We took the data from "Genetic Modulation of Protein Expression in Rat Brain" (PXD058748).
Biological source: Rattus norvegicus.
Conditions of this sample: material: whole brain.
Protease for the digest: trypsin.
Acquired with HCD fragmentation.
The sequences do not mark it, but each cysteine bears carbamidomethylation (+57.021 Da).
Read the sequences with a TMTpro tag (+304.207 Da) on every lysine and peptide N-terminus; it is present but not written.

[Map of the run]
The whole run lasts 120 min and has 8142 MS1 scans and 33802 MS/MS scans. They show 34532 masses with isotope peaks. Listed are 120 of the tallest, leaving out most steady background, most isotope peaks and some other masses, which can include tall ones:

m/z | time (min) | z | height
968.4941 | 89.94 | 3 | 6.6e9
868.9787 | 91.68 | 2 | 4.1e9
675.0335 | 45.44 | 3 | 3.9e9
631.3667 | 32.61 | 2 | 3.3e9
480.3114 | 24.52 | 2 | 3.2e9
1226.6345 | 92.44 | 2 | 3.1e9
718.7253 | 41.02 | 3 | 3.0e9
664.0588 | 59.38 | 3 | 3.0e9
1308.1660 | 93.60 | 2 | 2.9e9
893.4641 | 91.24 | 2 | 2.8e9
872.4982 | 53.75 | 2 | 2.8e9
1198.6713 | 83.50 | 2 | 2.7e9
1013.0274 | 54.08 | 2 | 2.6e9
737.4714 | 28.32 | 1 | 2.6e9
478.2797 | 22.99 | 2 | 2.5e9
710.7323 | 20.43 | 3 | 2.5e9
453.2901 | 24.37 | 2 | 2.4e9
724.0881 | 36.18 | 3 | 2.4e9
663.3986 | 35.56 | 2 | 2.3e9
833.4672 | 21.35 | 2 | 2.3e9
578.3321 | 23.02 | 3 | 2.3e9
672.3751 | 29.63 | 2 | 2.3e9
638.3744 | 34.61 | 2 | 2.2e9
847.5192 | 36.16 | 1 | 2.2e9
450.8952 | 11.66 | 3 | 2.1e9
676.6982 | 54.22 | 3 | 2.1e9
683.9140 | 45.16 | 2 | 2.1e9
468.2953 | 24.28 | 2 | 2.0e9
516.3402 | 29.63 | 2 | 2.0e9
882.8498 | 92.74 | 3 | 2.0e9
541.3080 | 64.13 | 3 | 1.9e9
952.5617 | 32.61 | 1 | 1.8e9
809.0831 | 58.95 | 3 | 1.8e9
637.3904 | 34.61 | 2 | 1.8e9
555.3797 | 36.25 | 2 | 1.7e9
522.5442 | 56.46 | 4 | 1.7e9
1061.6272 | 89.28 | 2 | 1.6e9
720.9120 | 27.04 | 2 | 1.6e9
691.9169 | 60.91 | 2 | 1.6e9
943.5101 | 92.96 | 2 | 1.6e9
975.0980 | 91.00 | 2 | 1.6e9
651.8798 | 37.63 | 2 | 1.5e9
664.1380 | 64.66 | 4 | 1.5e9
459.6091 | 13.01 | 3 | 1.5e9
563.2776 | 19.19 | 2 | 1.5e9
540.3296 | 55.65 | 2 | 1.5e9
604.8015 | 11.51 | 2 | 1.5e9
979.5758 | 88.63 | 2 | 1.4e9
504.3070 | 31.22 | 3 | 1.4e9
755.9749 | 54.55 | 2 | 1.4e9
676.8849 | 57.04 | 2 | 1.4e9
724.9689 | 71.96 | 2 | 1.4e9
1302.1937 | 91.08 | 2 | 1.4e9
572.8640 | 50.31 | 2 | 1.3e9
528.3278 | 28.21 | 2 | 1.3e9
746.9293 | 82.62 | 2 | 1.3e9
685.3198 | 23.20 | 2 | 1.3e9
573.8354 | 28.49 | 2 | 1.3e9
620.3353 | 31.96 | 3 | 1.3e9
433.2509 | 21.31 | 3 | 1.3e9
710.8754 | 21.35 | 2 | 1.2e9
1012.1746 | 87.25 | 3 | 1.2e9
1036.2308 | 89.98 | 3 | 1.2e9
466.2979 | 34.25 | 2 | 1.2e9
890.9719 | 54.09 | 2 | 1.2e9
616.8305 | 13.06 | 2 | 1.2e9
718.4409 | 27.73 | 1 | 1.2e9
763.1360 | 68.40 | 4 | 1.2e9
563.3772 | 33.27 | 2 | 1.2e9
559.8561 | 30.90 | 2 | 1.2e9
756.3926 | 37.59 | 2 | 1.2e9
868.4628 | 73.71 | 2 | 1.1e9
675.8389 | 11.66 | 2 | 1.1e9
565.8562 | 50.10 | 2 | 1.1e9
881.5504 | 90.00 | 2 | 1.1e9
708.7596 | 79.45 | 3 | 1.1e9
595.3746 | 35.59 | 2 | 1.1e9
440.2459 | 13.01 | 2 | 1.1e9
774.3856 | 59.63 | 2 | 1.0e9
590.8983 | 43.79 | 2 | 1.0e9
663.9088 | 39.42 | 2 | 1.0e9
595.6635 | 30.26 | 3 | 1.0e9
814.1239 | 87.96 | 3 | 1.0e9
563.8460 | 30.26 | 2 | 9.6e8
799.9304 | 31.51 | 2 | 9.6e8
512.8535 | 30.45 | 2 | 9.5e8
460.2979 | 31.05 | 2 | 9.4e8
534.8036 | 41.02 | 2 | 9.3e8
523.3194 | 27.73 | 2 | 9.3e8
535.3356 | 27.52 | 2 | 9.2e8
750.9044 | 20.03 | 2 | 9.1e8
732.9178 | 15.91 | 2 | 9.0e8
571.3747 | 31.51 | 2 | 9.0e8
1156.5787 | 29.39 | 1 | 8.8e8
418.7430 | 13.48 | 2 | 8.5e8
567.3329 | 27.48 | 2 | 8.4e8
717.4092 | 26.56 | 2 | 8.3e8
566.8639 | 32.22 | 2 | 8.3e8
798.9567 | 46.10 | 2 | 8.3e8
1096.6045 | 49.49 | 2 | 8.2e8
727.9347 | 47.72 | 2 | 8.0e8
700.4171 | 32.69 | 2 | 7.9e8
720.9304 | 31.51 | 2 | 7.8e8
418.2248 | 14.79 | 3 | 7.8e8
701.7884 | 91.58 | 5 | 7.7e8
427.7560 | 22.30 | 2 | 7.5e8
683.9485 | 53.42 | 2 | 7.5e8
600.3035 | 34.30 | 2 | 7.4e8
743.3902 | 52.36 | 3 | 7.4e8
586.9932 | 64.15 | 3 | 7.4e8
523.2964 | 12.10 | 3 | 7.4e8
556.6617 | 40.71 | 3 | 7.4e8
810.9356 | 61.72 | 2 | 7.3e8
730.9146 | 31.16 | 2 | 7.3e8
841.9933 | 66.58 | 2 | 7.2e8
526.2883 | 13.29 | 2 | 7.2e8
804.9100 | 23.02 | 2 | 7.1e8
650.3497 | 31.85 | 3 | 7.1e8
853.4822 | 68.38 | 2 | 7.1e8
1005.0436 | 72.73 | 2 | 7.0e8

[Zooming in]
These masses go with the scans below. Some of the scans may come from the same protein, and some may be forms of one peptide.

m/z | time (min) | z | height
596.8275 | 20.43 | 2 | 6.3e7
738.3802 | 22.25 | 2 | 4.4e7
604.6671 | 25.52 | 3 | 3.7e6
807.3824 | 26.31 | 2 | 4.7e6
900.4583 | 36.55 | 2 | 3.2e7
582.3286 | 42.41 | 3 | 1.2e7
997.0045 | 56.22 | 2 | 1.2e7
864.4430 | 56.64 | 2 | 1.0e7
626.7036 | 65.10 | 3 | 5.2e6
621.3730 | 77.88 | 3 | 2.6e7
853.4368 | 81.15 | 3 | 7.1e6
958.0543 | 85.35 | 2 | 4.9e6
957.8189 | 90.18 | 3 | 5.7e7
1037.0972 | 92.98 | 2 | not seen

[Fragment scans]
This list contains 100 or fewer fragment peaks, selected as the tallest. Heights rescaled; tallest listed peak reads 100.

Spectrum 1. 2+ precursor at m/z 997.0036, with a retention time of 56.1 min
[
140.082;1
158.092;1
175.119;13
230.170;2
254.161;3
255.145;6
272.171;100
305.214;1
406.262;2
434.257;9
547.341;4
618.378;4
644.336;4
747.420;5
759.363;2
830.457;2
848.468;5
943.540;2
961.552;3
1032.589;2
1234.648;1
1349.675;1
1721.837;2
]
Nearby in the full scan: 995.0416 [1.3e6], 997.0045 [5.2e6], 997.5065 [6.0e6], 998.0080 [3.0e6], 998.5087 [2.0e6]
Sequences that fit:
  ELAETIASDDGTVDPR (firm)
Protein: Clustered mitochondria protein homolog (Cluh, A0A0U1RRV5)
Assignments: y1 = 175.12 | y2 = 272.17 | y6 = 644.34 | y7 = 759.36 | b1 = 434.26 | b2 = 547.34 | b3 = 618.38 | b4 = 747.42 | b5 = 848.47 | b6 = 961.55 | b7 = 1032.59 | b9 = 1234.65 | b10 = 1349.68 | b14 = 1721.84 | y1-NH3 = 158.09 | y2-H2O = 254.16 | y2-NH3 = 255.15 | b5-H2O = 830.46 | b6-H2O = 943.54 | a1 = 406.26 | whole tag = 305.21

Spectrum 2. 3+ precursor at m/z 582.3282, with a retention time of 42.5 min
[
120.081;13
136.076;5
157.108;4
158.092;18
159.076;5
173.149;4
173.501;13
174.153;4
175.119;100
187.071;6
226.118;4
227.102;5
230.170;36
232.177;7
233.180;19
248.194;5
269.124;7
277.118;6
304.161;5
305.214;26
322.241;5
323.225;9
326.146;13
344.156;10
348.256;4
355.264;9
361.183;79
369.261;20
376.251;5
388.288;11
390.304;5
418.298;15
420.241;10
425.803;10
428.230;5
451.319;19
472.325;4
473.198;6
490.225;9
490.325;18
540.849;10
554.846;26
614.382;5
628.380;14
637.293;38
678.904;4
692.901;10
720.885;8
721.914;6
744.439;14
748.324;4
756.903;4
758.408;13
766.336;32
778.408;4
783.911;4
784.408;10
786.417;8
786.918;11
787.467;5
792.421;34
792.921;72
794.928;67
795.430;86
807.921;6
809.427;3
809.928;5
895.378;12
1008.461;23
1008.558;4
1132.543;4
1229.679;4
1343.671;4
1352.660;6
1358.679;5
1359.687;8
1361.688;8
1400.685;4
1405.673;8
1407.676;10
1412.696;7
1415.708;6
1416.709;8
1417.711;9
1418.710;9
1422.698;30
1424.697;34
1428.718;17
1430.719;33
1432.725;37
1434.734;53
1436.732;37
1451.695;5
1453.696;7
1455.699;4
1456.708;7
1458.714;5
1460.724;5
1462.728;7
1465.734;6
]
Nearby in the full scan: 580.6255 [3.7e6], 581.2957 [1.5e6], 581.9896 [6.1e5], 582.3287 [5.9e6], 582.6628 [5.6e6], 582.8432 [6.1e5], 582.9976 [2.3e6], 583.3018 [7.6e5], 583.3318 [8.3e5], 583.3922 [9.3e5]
Sequences that fit:
  KLEEFEGER (firm)
Protein: Golgin A3 (Golga3, D3ZLD5)
Assignments: y1 = 175.12 | y2 = 304.16 | y3 = 361.18 | y4 = 490.23 | y5 = 637.29 | y6 = 766.34 | y7 = 895.38 | y8 = 1008.46 | b1^2 = 369.26 | b2^2 = 425.80 | b3^2 = 490.33 | b4^2 = 554.85 | b5^2 = 628.38 | b6^2 = 692.90 | y1-H2O = 157.11 | y1-NH3 = 158.09 | y3-NH3 = 344.16 | y4-NH3 = 473.20 | y6-H2O = 748.32 | immonium F = 120.08 | whole tag = 305.21

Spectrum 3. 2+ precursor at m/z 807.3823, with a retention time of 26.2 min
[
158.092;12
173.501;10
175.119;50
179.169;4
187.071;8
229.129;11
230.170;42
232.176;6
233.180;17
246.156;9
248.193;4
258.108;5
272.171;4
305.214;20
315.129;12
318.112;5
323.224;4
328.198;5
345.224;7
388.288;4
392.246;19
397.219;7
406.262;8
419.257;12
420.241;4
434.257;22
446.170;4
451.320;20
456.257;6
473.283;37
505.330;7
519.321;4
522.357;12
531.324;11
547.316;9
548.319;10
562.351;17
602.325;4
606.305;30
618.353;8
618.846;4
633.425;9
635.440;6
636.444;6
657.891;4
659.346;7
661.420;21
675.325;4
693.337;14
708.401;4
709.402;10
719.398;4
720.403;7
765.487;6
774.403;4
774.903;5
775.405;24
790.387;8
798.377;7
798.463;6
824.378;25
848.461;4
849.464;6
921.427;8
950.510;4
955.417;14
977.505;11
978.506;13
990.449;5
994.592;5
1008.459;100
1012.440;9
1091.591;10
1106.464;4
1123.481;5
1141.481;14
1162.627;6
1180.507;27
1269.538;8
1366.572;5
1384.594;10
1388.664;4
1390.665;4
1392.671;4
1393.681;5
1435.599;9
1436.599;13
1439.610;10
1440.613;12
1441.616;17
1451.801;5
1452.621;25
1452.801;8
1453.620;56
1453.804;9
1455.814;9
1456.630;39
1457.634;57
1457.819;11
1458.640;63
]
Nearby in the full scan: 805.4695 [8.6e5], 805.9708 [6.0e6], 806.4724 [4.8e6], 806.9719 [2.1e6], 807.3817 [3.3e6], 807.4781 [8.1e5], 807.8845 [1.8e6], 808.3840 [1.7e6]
Sequences that fit:
  EGDSMMGEQVAR (firm)
Protein: Prostaglandin reductase 1 (Ptgr1, P97584)
Assignments: y1 = 175.12 | y2 = 246.16 | y3 = 345.22 | y4 = 473.28 | y5 = 602.33 | y6 = 659.35 | y7 = 790.39 | y8 = 921.43 | y9 = 1008.46 | y10 = 1123.48 | y11 = 1180.51 | b1 = 434.26 | b3 = 606.31 | b4 = 693.34 | b5 = 824.38 | b6 = 955.42 | b7 = 1012.44 | b8 = 1141.48 | b9 = 1269.54 | y1-NH3 = 158.09 | y2-NH3 = 229.13 | y3-NH3 = 328.20 | y4-NH3 = 456.26 | y9-H2O = 990.45 | y10-NH3 = 1106.46 | b4-H2O = 675.33 | a1 = 406.26 | precursor-H2O^2 = 798.38 | int(GEQ) = 315.13 | int(MGE) = 318.11 | int(MGEQ) = 446.17 | whole tag = 305.21

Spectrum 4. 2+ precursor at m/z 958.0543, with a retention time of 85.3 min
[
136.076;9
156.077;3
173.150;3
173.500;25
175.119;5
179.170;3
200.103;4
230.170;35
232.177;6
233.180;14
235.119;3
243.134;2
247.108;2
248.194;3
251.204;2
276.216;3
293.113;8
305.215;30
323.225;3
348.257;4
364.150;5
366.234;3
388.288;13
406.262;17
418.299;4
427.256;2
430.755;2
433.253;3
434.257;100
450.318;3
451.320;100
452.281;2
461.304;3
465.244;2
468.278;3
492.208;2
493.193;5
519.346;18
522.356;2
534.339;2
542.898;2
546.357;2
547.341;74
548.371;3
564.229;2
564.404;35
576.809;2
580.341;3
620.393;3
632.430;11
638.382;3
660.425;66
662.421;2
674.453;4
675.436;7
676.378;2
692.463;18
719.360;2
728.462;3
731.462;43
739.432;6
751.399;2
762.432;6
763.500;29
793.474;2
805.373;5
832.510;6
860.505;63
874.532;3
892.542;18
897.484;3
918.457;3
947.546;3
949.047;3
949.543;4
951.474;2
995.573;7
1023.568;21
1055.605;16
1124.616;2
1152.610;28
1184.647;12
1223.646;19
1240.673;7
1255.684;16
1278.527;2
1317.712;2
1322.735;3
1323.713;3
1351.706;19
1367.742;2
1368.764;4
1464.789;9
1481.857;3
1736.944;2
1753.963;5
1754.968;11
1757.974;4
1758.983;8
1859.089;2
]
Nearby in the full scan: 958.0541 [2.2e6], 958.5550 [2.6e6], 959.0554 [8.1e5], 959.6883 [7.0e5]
Sequences that fit:
  EIIAEYEAQIK (firm)
Protein: SLIT-ROBO Rho GTPase activating protein 3 (Srgap3, A0A8I6GHT9)
Assignments: y1 = 451.32 | y2 = 564.40 | y3 = 692.46 | y4 = 763.50 | y5 = 892.54 | y6 = 1055.61 | y7 = 1184.65 | y8 = 1255.68 | y9 = 1368.76 | y10 = 1481.86 | b1 = 434.26 | b2 = 547.34 | b3 = 660.43 | b4 = 731.46 | b5 = 860.51 | b6 = 1023.57 | b7 = 1152.61 | b8 = 1223.65 | b9 = 1351.71 | b10 = 1464.79 | y3-H2O = 674.45 | y3-NH3 = 675.44 | y5-H2O = 874.53 | y9-NH3^2 = 676.38 | a1 = 406.26 | a2 = 519.35 | a3 = 632.43 | a5 = 832.51 | a6 = 995.57 | a7 = 1124.62 | a9 = 1323.71 | precursor-H2O^2 = 949.05 | precursor-NH3^2 = 949.54 | int(AQ) = 200.10 | int(EY) = 293.11 | int(AEY) = 364.15 | int(IIAE) = 427.26 | int(YEAQ) = 492.21 | int(AEYE) = 493.19 | immonium Y = 136.08 | whole tag = 305.22

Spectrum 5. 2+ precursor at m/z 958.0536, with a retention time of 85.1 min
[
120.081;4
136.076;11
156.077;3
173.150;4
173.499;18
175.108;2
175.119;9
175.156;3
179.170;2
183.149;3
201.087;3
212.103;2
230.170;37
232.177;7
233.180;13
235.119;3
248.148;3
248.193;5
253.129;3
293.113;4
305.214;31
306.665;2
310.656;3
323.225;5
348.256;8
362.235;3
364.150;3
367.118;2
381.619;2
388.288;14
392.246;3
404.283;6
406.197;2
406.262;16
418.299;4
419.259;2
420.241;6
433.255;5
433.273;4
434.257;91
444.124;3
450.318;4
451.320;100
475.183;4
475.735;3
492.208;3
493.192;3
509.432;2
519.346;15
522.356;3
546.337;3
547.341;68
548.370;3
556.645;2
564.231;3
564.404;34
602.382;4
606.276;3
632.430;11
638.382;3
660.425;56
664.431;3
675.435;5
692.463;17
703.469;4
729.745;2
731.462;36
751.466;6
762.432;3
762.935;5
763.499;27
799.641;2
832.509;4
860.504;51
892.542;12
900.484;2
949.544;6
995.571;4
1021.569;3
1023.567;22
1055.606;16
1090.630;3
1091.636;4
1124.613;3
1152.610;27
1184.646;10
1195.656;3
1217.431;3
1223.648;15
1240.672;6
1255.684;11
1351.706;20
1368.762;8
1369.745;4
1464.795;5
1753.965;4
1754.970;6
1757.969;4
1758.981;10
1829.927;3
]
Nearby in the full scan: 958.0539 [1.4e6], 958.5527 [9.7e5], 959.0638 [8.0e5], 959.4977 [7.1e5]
Same precursor as scan 4 and at about the same time. The peaks in common include that scan's y2, y3, y4, y5, y6, y7, y8 and y9.
Sequences that fit:
  EIIAEYEAQIK (firm)
Protein: SLIT-ROBO Rho GTPase activating protein 3 (Srgap3, A0A8I6GHT9)
Assignments: y1 = 451.32 | y2 = 564.40 | y3 = 692.46 | y4 = 763.50 | y5 = 892.54 | y6 = 1055.61 | y7 = 1184.65 | y8 = 1255.68 | y9 = 1368.76 | b1 = 434.26 | b2 = 547.34 | b3 = 660.43 | b4 = 731.46 | b5 = 860.50 | b6 = 1023.57 | b7 = 1152.61 | b8 = 1223.65 | b9 = 1351.71 | b10 = 1464.80 | y3-NH3 = 675.44 | a1 = 406.26 | a2 = 519.35 | a3 = 632.43 | a4 = 703.47 | a5 = 832.51 | a6 = 995.57 | a7 = 1124.61 | a8 = 1195.66 | precursor-NH3^2 = 949.54 | int(AE) = 201.09 | int(EY) = 293.11 | int(AEY) = 364.15 | int(YEAQ) = 492.21 | int(AEYE) = 493.19 | immonium Y = 136.08 | whole tag = 305.21

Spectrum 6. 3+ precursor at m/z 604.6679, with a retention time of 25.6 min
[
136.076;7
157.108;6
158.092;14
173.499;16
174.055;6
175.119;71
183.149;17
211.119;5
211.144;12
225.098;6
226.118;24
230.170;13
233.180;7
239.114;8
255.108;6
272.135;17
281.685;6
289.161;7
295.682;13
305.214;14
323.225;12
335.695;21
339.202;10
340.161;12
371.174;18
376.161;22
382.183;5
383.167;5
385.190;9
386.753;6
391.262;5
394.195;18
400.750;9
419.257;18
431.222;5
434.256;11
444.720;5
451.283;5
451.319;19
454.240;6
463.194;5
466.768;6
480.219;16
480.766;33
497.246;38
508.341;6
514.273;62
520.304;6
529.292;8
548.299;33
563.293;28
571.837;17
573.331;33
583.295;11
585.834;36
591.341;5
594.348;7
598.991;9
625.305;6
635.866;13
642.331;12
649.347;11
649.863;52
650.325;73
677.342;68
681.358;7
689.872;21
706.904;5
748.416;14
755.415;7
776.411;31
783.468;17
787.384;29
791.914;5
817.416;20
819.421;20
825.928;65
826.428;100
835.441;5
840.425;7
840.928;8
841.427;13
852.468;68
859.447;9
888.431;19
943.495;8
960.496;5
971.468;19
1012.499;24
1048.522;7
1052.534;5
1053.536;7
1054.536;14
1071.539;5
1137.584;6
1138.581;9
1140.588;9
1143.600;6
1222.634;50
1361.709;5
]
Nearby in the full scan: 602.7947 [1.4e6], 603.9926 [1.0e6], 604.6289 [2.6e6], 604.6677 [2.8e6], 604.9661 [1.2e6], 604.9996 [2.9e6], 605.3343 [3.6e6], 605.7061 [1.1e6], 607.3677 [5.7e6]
Sequences that fit:
  ERPLCPLQPQNR (firm)
Protein: Clustered mitochondria protein homolog (Cluh, A0A0U1RRV5)
Assignments: y1 = 175.12 | y2 = 289.16 | y4 = 514.27 | y5 = 642.33 | y6 = 755.42 | y7 = 852.47 | y8 = 1012.50 | y9^2 = 563.29 | y10 = 1222.63 | y11^2 = 689.87 | b1 = 434.26 | b2^2 = 295.68 | b4^2 = 400.75 | b5^2 = 480.77 | b6^2 = 529.29 | b7^2 = 585.83 | b8^2 = 649.86 | y1-H2O = 157.11 | y1-NH3 = 158.09 | y2-NH3 = 272.14 | y4-NH3 = 497.25 | y5-NH3 = 625.31 | y7-NH3 = 835.44 | y11-NH3 = 1361.71 | y11-NH3^2 = 681.36 | b2-NH3 = 573.33 | b3-NH3^2 = 335.70 | b4-NH3 = 783.47 | b5-NH3 = 943.50 | precursor-NH3^3 = 598.99 | int(PLQ) = 339.20 | int(PQN) = 340.16 | int(PLC) = 371.17 | whole tag = 305.21

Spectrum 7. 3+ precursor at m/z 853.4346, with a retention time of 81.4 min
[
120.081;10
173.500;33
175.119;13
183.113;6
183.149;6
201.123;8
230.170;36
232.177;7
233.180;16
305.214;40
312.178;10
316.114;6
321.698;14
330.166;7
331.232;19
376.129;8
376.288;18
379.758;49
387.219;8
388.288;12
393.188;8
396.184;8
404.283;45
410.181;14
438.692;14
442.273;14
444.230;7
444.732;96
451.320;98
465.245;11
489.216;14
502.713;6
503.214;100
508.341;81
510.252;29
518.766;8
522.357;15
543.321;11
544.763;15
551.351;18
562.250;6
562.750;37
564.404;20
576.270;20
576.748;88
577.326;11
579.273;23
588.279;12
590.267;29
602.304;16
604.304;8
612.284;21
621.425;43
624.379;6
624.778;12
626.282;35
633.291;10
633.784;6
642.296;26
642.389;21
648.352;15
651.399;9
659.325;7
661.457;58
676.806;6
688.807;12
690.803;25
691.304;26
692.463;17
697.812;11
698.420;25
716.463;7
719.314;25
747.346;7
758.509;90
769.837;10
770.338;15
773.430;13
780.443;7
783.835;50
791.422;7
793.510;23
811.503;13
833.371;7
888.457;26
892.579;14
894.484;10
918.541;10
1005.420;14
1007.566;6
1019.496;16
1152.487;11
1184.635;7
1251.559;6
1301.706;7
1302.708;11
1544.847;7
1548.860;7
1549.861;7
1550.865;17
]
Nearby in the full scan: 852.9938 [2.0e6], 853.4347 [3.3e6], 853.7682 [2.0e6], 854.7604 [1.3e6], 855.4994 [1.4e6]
Sequences that fit:
  HTVMDMCSQVFCPPLK (firm)
Protein: SLIT-ROBO Rho GTPase activating protein 3 (Srgap3, A0A8I6GHT9)
Assignments: y1 = 451.32 | y2 = 564.40 | y3 = 661.46 | y3^2 = 331.23 | y4 = 758.51 | y4^2 = 379.76 | y5 = 918.54 | b1 = 442.27 | b2 = 543.32 | b3 = 642.39 | b3^2 = 321.70 | b4 = 773.43 | b4^2 = 387.22 | b5 = 888.46 | b5^2 = 444.73 | b6 = 1019.50 | b6^2 = 510.25 | b7^2 = 590.27 | b8^2 = 633.78 | b9^2 = 697.81 | b10^2 = 747.35 | b3-H2O = 624.38 | b8-H2O^2 = 624.78 | b9-H2O^2 = 688.81 | int(CSQ) = 376.13 | immonium F = 120.08 | whole tag = 305.21
Further peaks fit a co-eluting peptide: CHGCGEFVEGEVVTALGK [z=3] - y2 = 508.34 | b2 = 602.30 | y3 = 621.43 | b3 = 659.33 | y4 = 692.46 | y5 = 793.51 | y6 = 892.58 | b6 = 1005.42 | b7 = 1152.49 | b8 = 1251.56

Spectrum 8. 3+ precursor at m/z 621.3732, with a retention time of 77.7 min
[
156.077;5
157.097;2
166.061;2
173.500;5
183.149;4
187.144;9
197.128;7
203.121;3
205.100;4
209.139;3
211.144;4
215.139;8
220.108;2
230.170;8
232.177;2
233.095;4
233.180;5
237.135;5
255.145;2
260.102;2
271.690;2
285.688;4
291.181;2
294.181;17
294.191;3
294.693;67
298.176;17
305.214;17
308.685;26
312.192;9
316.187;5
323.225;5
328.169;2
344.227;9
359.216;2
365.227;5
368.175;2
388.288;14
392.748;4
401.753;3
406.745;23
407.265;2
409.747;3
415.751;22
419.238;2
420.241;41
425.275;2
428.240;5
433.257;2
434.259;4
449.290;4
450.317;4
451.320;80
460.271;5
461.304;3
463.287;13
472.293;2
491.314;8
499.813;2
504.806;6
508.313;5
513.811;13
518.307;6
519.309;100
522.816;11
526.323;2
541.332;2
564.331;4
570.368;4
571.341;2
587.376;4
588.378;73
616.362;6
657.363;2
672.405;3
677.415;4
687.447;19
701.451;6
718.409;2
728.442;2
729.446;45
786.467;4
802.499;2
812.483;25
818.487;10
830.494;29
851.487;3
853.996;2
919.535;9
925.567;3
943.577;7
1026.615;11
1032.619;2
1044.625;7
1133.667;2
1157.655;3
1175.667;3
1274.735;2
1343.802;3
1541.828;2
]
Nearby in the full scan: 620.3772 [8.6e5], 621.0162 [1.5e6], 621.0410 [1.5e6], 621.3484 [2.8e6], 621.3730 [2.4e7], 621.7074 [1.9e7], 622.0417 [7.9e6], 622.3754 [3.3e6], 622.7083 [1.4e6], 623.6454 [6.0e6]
Sequences that fit:
  DVPLTLTMVHK (firm)
Protein: Corticosteroid-binding globulin (Serpina6, P31211)
Assignments: y1 = 451.32 | y2 = 588.38 | y2^2 = 294.69 | y3 = 687.45 | y3^2 = 344.23 | y4 = 818.49 | y4^2 = 409.75 | y5 = 919.54 | y5^2 = 460.27 | y6 = 1032.62 | y7 = 1133.67 | y9 = 1343.80 | y9^2 = 672.41 | b1 = 420.24 | b2 = 519.31 | b3 = 616.36 | b4 = 729.45 | b5 = 830.49 | b6 = 943.58 | b7 = 1044.63 | b8 = 1175.67 | b9 = 1274.74 | y2-H2O = 570.37 | b5-H2O = 812.48 | b6-H2O = 925.57 | b7-H2O = 1026.62 | b8-H2O = 1157.66 | a2 = 491.31 | a4 = 701.45 | a5 = 802.50 | int(PL-CO) = 183.15 | int(LT-CO) = 187.14 | int(VP) = 197.13 | int(TM-CO) = 205.10 | int(VH-CO) = 209.14 | int(PL) = 211.14 | int(LT) = 215.14 | int(TM) = 233.10 | int(VH) = 237.14 | int(PLT-H2O) = 294.18 | int(TLT-H2O) = 298.18 | int(PLT) = 312.19 | int(TLT) = 316.19 | int(MVH) = 368.18 | int(PLTL) = 425.28 | int(PLTLT) = 526.32 | int(PLTLTM) = 657.36 | whole tag = 305.21

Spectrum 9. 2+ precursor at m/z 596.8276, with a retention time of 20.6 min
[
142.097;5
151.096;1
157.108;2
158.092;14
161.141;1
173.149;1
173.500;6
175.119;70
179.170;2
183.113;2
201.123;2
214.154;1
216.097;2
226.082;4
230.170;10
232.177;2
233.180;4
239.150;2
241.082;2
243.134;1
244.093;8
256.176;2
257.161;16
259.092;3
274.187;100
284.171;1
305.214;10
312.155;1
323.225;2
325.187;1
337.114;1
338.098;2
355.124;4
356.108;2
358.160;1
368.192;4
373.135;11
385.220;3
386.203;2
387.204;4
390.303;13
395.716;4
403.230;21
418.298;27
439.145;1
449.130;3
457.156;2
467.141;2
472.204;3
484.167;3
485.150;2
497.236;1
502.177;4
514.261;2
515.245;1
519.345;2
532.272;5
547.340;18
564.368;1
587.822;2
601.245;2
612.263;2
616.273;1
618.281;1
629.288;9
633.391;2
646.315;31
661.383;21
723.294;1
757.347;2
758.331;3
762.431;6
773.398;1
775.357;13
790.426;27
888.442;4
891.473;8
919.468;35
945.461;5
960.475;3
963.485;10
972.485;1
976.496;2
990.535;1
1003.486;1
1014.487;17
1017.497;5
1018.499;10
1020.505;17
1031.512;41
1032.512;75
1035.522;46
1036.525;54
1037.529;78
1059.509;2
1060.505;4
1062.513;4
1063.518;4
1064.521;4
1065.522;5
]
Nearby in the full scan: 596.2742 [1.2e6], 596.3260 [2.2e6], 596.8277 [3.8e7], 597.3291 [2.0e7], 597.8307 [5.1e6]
Sequences that fit:
  IENEEVR (firm)
Protein: SLIT-ROBO Rho GTPase activating protein 3 (Srgap3, A0A8I6GHT9)
Assignments: y1 = 175.12 | y2 = 274.19 | y3 = 403.23 | y4 = 532.27 | y5 = 646.32 | y6 = 775.36 | b1 = 418.30 | b2 = 547.34 | b3 = 661.38 | b4 = 790.43 | b5 = 919.47 | y1-H2O = 157.11 | y1-NH3 = 158.09 | y2-H2O = 256.18 | y2-NH3 = 257.16 | y3-H2O = 385.22 | y3-NH3 = 386.20 | y4-H2O = 514.26 | y4-NH3 = 515.25 | y5-NH3 = 629.29 | y6-H2O = 757.35 | y6-NH3 = 758.33 | b4-NH3 = 773.40 | a1 = 390.30 | a2 = 519.35 | a3 = 633.39 | a4 = 762.43 | a5 = 891.47 | precursor-H2O^2 = 587.82 | int(EN-CO) = 216.10 | int(EN-H2O) = 226.08 | int(EE-H2O) = 241.08 | int(EN) = 244.09 | int(EE) = 259.09 | int(ENE-H2O) = 355.12 | int(EEV) = 358.16 | int(ENE) = 373.14 | int(NEEV) = 472.20 | int(ENEE) = 502.18 | whole tag = 305.21

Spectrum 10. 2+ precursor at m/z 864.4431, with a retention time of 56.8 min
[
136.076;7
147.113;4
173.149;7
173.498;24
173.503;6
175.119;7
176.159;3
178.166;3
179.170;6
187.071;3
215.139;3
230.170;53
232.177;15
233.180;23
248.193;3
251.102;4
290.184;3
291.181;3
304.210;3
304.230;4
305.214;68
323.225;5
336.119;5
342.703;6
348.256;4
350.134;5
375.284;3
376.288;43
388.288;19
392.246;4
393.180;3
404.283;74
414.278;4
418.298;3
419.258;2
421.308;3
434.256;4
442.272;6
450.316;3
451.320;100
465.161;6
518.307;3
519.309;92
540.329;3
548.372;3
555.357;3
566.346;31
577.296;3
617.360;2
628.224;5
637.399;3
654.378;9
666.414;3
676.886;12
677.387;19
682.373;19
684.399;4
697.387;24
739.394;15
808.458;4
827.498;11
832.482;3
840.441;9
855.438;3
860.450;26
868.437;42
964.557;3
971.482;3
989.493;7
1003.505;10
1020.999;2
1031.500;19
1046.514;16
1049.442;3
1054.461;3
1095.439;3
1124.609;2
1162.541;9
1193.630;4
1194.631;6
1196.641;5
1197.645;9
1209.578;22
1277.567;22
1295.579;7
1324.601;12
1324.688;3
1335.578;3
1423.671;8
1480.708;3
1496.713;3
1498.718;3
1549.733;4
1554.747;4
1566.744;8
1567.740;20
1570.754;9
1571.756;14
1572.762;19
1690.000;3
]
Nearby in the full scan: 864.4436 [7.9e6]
Sequences that fit:
  VDYGEYMDK (firm)
Protein: Single-stranded DNA-binding protein, mitochondrial (Ssbp1, P28042)
Assignments: y1 = 451.32 | y2 = 566.35 | y3 = 697.39 | y4 = 860.45 | y5 = 989.49 | y6 = 1046.51 | y7 = 1209.58 | y8 = 1324.60 | b1 = 404.28 | b2 = 519.31 | b3 = 682.37 | b4 = 739.39 | b5 = 868.44 | b6 = 1031.50 | b7 = 1162.54 | b8 = 1277.57 | y5-H2O = 971.48 | a1 = 376.29 | a3 = 654.38 | a5 = 840.44 | a6 = 1003.51 | precursor-H2O^2 = 855.44 | int(GE) = 187.07 | int(DYG) = 336.12 | int(YGE) = 350.13 | int(DYGE) = 465.16 | immonium Y = 136.08 | whole tag = 305.21

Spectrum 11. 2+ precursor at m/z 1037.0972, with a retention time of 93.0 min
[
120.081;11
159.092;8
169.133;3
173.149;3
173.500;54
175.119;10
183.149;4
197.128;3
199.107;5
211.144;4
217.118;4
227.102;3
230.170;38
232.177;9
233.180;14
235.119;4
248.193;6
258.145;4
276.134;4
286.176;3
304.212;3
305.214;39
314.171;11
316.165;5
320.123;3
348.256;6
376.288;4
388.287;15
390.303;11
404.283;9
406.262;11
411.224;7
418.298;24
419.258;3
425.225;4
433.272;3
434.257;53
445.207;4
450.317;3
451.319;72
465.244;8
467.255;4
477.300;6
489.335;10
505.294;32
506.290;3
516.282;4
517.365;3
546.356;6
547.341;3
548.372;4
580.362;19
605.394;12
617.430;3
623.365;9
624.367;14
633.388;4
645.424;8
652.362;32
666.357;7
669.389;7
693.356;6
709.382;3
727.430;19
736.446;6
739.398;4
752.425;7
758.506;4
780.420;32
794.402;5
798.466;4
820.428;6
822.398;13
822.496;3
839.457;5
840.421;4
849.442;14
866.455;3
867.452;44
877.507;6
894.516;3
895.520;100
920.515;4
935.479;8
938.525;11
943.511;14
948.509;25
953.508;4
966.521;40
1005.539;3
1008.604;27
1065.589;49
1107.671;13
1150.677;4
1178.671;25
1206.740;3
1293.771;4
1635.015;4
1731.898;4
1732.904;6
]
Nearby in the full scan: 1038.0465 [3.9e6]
Sequences that fit:
  EAFQSVVLPAFEK (firm)
Protein: Enhancer of mRNA-decapping protein 4 (Edc4, Q3ZAV8)
Assignments: y1 = 451.32 | y2 = 580.36 | y3 = 727.43 | y4 = 798.47 | y5 = 895.52 | y6 = 1008.60 | y7 = 1107.67 | y8 = 1206.74 | y9 = 1293.77 | b1 = 434.26 | b2 = 505.29 | b3 = 652.36 | b4 = 780.42 | b5 = 867.45 | b6 = 966.52 | b7 = 1065.59 | b8 = 1178.67 | y5-H2O = 877.51 | b5-H2O = 849.44 | b6-H2O = 948.51 | a1 = 406.26 | a2 = 477.30 | a3 = 624.37 | a4 = 752.43 | a5 = 839.46 | a6 = 938.53 | a8 = 1150.68 | int(LP-CO) = 183.15 | int(LP) = 211.14 | int(FQ) = 276.13 | int(SVV) = 286.18 | int(PAF) = 316.17 | int(PAFE) = 445.21 | immonium F = 120.08 | whole tag = 305.21

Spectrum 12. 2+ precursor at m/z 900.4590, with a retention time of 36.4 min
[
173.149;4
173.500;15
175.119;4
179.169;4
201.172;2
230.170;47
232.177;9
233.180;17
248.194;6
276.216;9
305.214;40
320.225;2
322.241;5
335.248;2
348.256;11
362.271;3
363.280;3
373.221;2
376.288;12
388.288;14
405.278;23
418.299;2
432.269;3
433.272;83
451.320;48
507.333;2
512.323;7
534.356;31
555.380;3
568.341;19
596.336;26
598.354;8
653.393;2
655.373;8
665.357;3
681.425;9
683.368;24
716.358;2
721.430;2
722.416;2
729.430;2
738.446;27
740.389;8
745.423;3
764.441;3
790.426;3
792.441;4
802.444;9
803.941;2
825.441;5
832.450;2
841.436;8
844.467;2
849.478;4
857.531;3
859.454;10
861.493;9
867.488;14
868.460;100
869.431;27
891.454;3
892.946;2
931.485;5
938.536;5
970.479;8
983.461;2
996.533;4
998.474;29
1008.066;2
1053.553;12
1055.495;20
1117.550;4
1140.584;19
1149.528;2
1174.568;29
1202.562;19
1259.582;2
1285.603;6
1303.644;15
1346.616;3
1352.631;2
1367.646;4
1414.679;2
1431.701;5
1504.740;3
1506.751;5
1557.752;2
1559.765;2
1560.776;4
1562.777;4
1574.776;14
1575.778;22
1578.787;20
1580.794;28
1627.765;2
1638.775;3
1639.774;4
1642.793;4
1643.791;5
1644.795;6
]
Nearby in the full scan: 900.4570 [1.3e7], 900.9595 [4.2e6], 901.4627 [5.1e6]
Sequences that fit:
  QYSGEEGFM[+15.9949]K (firm)
Protein: Unconventional myosin-Va (Myo5a, Q9QYF3)
Assignments: y1 = 451.32 | y2 = 598.35 | y3 = 745.42 | y4 = 802.44 | y5 = 931.49 | y7 = 1117.55 | y9 = 1367.65 | b1 = 433.27 | b2 = 596.34 | b3 = 683.37 | b4 = 740.39 | b5 = 869.43 | b6 = 998.47 | b7 = 1055.50 | b8 = 1202.56 | y2-CH4SO = 534.36 | y3-CH4SO = 681.43 | y4-CH4SO = 738.45 | y5-CH4SO = 867.49 | y6-CH4SO = 996.53 | y7-CH4SO = 1053.55 | y8-CH4SO = 1140.58 | y9-CH4SO = 1303.64 | b3-H2O = 665.36 | b9-CH4SO = 1285.60 | a1 = 405.28 | a2 = 568.34 | a3 = 655.37 | a5 = 841.44 | a6 = 970.48 | a8 = 1174.57 | precursor-CH4SO^2 = 868.46 | precursor-H2O^2 = 891.45 | whole tag = 305.21

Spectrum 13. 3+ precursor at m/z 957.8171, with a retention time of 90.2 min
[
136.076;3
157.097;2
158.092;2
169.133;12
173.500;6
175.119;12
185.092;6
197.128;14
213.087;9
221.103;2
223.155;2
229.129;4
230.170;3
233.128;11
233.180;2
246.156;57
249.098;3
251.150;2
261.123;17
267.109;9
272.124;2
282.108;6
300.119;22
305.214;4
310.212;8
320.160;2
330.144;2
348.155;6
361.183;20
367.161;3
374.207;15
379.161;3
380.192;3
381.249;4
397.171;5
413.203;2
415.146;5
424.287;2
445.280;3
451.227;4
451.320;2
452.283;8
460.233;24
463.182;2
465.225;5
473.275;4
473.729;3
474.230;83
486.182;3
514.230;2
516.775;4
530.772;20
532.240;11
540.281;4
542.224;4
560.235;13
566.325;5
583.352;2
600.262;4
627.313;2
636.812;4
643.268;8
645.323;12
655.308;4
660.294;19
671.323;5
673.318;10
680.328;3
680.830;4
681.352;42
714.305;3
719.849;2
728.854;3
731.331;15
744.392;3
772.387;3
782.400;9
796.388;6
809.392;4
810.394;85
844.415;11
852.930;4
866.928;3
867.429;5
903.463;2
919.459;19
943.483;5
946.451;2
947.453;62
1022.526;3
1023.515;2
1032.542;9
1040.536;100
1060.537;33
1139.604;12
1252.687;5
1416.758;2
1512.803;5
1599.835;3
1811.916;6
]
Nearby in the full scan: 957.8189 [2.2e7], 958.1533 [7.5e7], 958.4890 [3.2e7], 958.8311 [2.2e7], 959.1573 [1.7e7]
Sequences that fit:
  FNDEHIPDSPYLVPVIAPSDDAR (firm)
Protein: Filamin B (Flnb, A0A0G2JXT8)
Assignments: y1 = 175.12 | y2 = 246.16 | y3 = 361.18 | y6 = 660.29 | y7 = 731.33 | y8 = 844.42 | y9 = 943.48 | y10 = 1040.54 | y11 = 1139.60 | y12 = 1252.69 | y14 = 1512.80 | y15 = 1599.84 | y17 = 1811.92 | b1 = 452.28 | b2 = 566.33 | b3 = 681.35 | b4 = 810.39 | b5 = 947.45 | b5^2 = 474.23 | b6 = 1060.54 | b6^2 = 530.77 | b8^2 = 636.81 | b9^2 = 680.33 | b10^2 = 728.85 | b12^2 = 866.93 | y1-NH3 = 158.09 | y2-NH3 = 229.13 | y6-NH3 = 643.27 | y7-NH3 = 714.31 | y10-H2O = 1022.53 | y10-NH3 = 1023.52 | b5-H2O^2 = 465.23 | b9-H2O^2 = 671.32 | b10-H2O^2 = 719.85 | a1 = 424.29 | a4 = 782.40 | a5 = 919.46 | a6 = 1032.54 | int(SP-CO) = 157.10 | int(VP-CO) = 169.13 | int(SP) = 185.09 | int(VP) = 197.13 | int(PD) = 213.09 | int(HI-CO) = 223.16 | int(PY-CO) = 233.13 | int(EH-H2O) = 249.10 | int(HI) = 251.15 | int(PY) = 261.12 | int(EH) = 267.11 | int(PDS-H2O) = 282.11 | int(PDS) = 300.12 | int(LVP) = 310.21 | int(SPY-H2O) = 330.14 | int(SPY) = 348.16 | int(PYL) = 374.21 | int(EHI) = 380.19 | int(PVIA) = 381.25 | int(PDSP) = 397.17 | int(IPDS) = 413.20 | int(PSDD) = 415.15 | int(DSPY) = 463.18 | int(PYLV) = 473.28 | int(PSDDA) = 486.18 | int(PDSPY) = 560.24 | int(PDSPYL) = 673.32 | immonium Y = 136.08 | whole tag = 305.21 | b9^2+i = 680.83 | b12^2+i = 867.43

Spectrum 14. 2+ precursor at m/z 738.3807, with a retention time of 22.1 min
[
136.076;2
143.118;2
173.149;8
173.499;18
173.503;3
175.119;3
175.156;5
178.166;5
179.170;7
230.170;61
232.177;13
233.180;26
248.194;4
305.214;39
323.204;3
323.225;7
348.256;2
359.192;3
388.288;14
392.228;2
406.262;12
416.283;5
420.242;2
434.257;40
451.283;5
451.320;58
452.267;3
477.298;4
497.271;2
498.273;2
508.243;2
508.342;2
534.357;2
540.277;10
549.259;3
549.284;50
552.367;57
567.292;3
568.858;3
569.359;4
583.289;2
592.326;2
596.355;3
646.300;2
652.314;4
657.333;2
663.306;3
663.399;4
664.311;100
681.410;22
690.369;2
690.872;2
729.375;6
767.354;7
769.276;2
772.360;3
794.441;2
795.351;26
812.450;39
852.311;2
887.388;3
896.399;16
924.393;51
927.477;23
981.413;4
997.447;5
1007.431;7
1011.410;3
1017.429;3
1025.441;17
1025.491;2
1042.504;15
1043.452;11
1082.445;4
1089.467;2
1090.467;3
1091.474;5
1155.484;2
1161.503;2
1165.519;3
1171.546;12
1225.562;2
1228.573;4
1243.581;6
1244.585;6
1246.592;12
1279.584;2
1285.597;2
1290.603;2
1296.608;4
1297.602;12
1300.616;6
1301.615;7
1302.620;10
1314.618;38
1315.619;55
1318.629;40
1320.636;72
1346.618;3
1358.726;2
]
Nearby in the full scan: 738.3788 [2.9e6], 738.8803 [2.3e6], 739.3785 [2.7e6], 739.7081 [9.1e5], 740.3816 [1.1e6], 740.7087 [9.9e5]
Sequences that fit:
  EDDMETK (firm)
Protein: Protein phosphatase methylesterase 1 (Ppme1, Q4FZT2)
Assignments: y1 = 451.32 | y2 = 552.37 | y3 = 681.41 | y4 = 812.45 | y5 = 927.48 | y6 = 1042.50 | b1 = 434.26 | b2 = 549.28 | b3 = 664.31 | b4 = 795.35 | b5 = 924.39 | b6 = 1025.44 | y2-H2O = 534.36 | y3-H2O = 663.40 | y4-H2O = 794.44 | b3-H2O = 646.30 | b6-H2O = 1007.43 | a1 = 406.26 | a4 = 767.35 | a5 = 896.40 | a6 = 997.45 | precursor-H2O^2 = 729.38 | whole tag = 305.21

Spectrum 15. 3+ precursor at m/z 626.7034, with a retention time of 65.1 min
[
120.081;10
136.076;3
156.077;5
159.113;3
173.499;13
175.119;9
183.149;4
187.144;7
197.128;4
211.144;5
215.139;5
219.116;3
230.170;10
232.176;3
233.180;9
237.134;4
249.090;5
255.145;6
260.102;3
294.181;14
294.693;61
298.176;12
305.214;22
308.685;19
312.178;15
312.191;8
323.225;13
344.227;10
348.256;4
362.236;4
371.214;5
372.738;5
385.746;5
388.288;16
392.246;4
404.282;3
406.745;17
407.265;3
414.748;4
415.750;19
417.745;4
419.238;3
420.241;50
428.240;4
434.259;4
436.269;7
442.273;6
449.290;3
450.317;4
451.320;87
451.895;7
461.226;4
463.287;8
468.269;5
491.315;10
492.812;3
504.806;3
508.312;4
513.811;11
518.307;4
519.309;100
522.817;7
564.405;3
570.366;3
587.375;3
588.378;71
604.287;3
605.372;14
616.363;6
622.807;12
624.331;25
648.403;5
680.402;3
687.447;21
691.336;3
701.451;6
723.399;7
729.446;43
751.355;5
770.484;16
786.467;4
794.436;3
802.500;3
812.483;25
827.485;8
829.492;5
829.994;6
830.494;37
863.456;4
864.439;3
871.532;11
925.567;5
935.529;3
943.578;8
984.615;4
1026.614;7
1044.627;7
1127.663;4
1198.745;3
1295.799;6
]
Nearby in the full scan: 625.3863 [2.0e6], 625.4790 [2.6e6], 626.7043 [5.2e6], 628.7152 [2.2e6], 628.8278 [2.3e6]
Compared with scan 8, the neutral mass is about 15.99 Da heavier. Shared peaks include scan 8's b5, b6, b7, y1, y2, y2^2, y3 and y3^2. Shifted by that mass, divided by the ion's charge: that scan's y4^2 to 417.75, y5 to 935.53, y5^2 to 468.27, y9^2 to 680.40.
Sequences that fit:
  DVPLTLTM[+15.9949]VHK (firm)
Protein: Corticosteroid-binding globulin (Serpina6, P31211)
Assignments: y1 = 451.32 | y2 = 588.38 | y2^2 = 294.69 | y3 = 687.45 | y3^2 = 344.23 | y4^2 = 417.75 | y5 = 935.53 | y5^2 = 468.27 | y9^2 = 680.40 | b1 = 420.24 | b2 = 519.31 | b3 = 616.36 | b4 = 729.45 | b5 = 830.49 | b6 = 943.58 | b7 = 1044.63 | y2-H2O = 570.37 | y4-CH4SO = 770.48 | y4-CH4SO^2 = 385.75 | y5-CH4SO = 871.53 | y5-CH4SO^2 = 436.27 | y6-CH4SO = 984.62 | y8-CH4SO = 1198.75 | y9-CH4SO = 1295.80 | y9-CH4SO^2 = 648.40 | b5-H2O = 812.48 | b6-H2O = 925.57 | b7-H2O = 1026.61 | b8-CH4SO = 1127.66 | a1 = 392.25 | a2 = 491.32 | a4 = 701.45 | a5 = 802.50 | precursor-CH4SO^3 = 605.37 | int(PL-CO) = 183.15 | int(LT-CO) = 187.14 | int(VP) = 197.13 | int(PL) = 211.14 | int(LT) = 215.14 | int(VH) = 237.13 | int(TM[+15.9949]) = 249.09 | int(PLT-H2O) = 294.18 | int(PLT) = 312.19 | whole tag = 305.21

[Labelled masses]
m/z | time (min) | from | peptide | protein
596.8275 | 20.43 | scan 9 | IENEEVR | Srgap3
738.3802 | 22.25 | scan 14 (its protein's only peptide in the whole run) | EDDMETK | Ppme1 (rests on one peptide)
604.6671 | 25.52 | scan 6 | ERPLCPLQPQNR | Cluh
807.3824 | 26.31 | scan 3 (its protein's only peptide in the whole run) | EGDSMMGEQVAR | Ptgr1 (rests on one peptide)
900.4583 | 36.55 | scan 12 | QYSGEEGFM[+15.9949]K | Myo5a
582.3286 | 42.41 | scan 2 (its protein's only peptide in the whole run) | KLEEFEGER | Golga3 (rests on one peptide)
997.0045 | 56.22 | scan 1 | ELAETIASDDGTVDPR | Cluh
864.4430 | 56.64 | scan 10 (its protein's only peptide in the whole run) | VDYGEYMDK | Ssbp1 (rests on one peptide)
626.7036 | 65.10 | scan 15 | DVPLTLTM[+15.9949]VHK | Serpina6
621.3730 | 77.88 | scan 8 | DVPLTLTMVHK | Serpina6
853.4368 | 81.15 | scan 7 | HTVMDMCSQVFCPPLK | Srgap3
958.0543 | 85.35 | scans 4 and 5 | EIIAEYEAQIK | Srgap3
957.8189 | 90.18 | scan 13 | FNDEHIPDSPYLVPVIAPSDDAR | Flnb
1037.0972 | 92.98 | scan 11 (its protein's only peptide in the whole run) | EAFQSVVLPAFEK | Edc4 (rests on one peptide)

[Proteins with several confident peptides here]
- Scans 1 and 6: 2 peptides of Clustered mitochondria protein homolog (Cluh, A0A0U1RRV5). These scans cover residues 234-245 and 718-733 of its 1349 residues.
- Scans 4, 5, 7 and 9: 3 peptides of SLIT-ROBO Rho GTPase activating protein 3 (Srgap3, A0A8I6GHT9). These scans cover residues 12-22, 316-331 and 371-377 of its 1104 residues.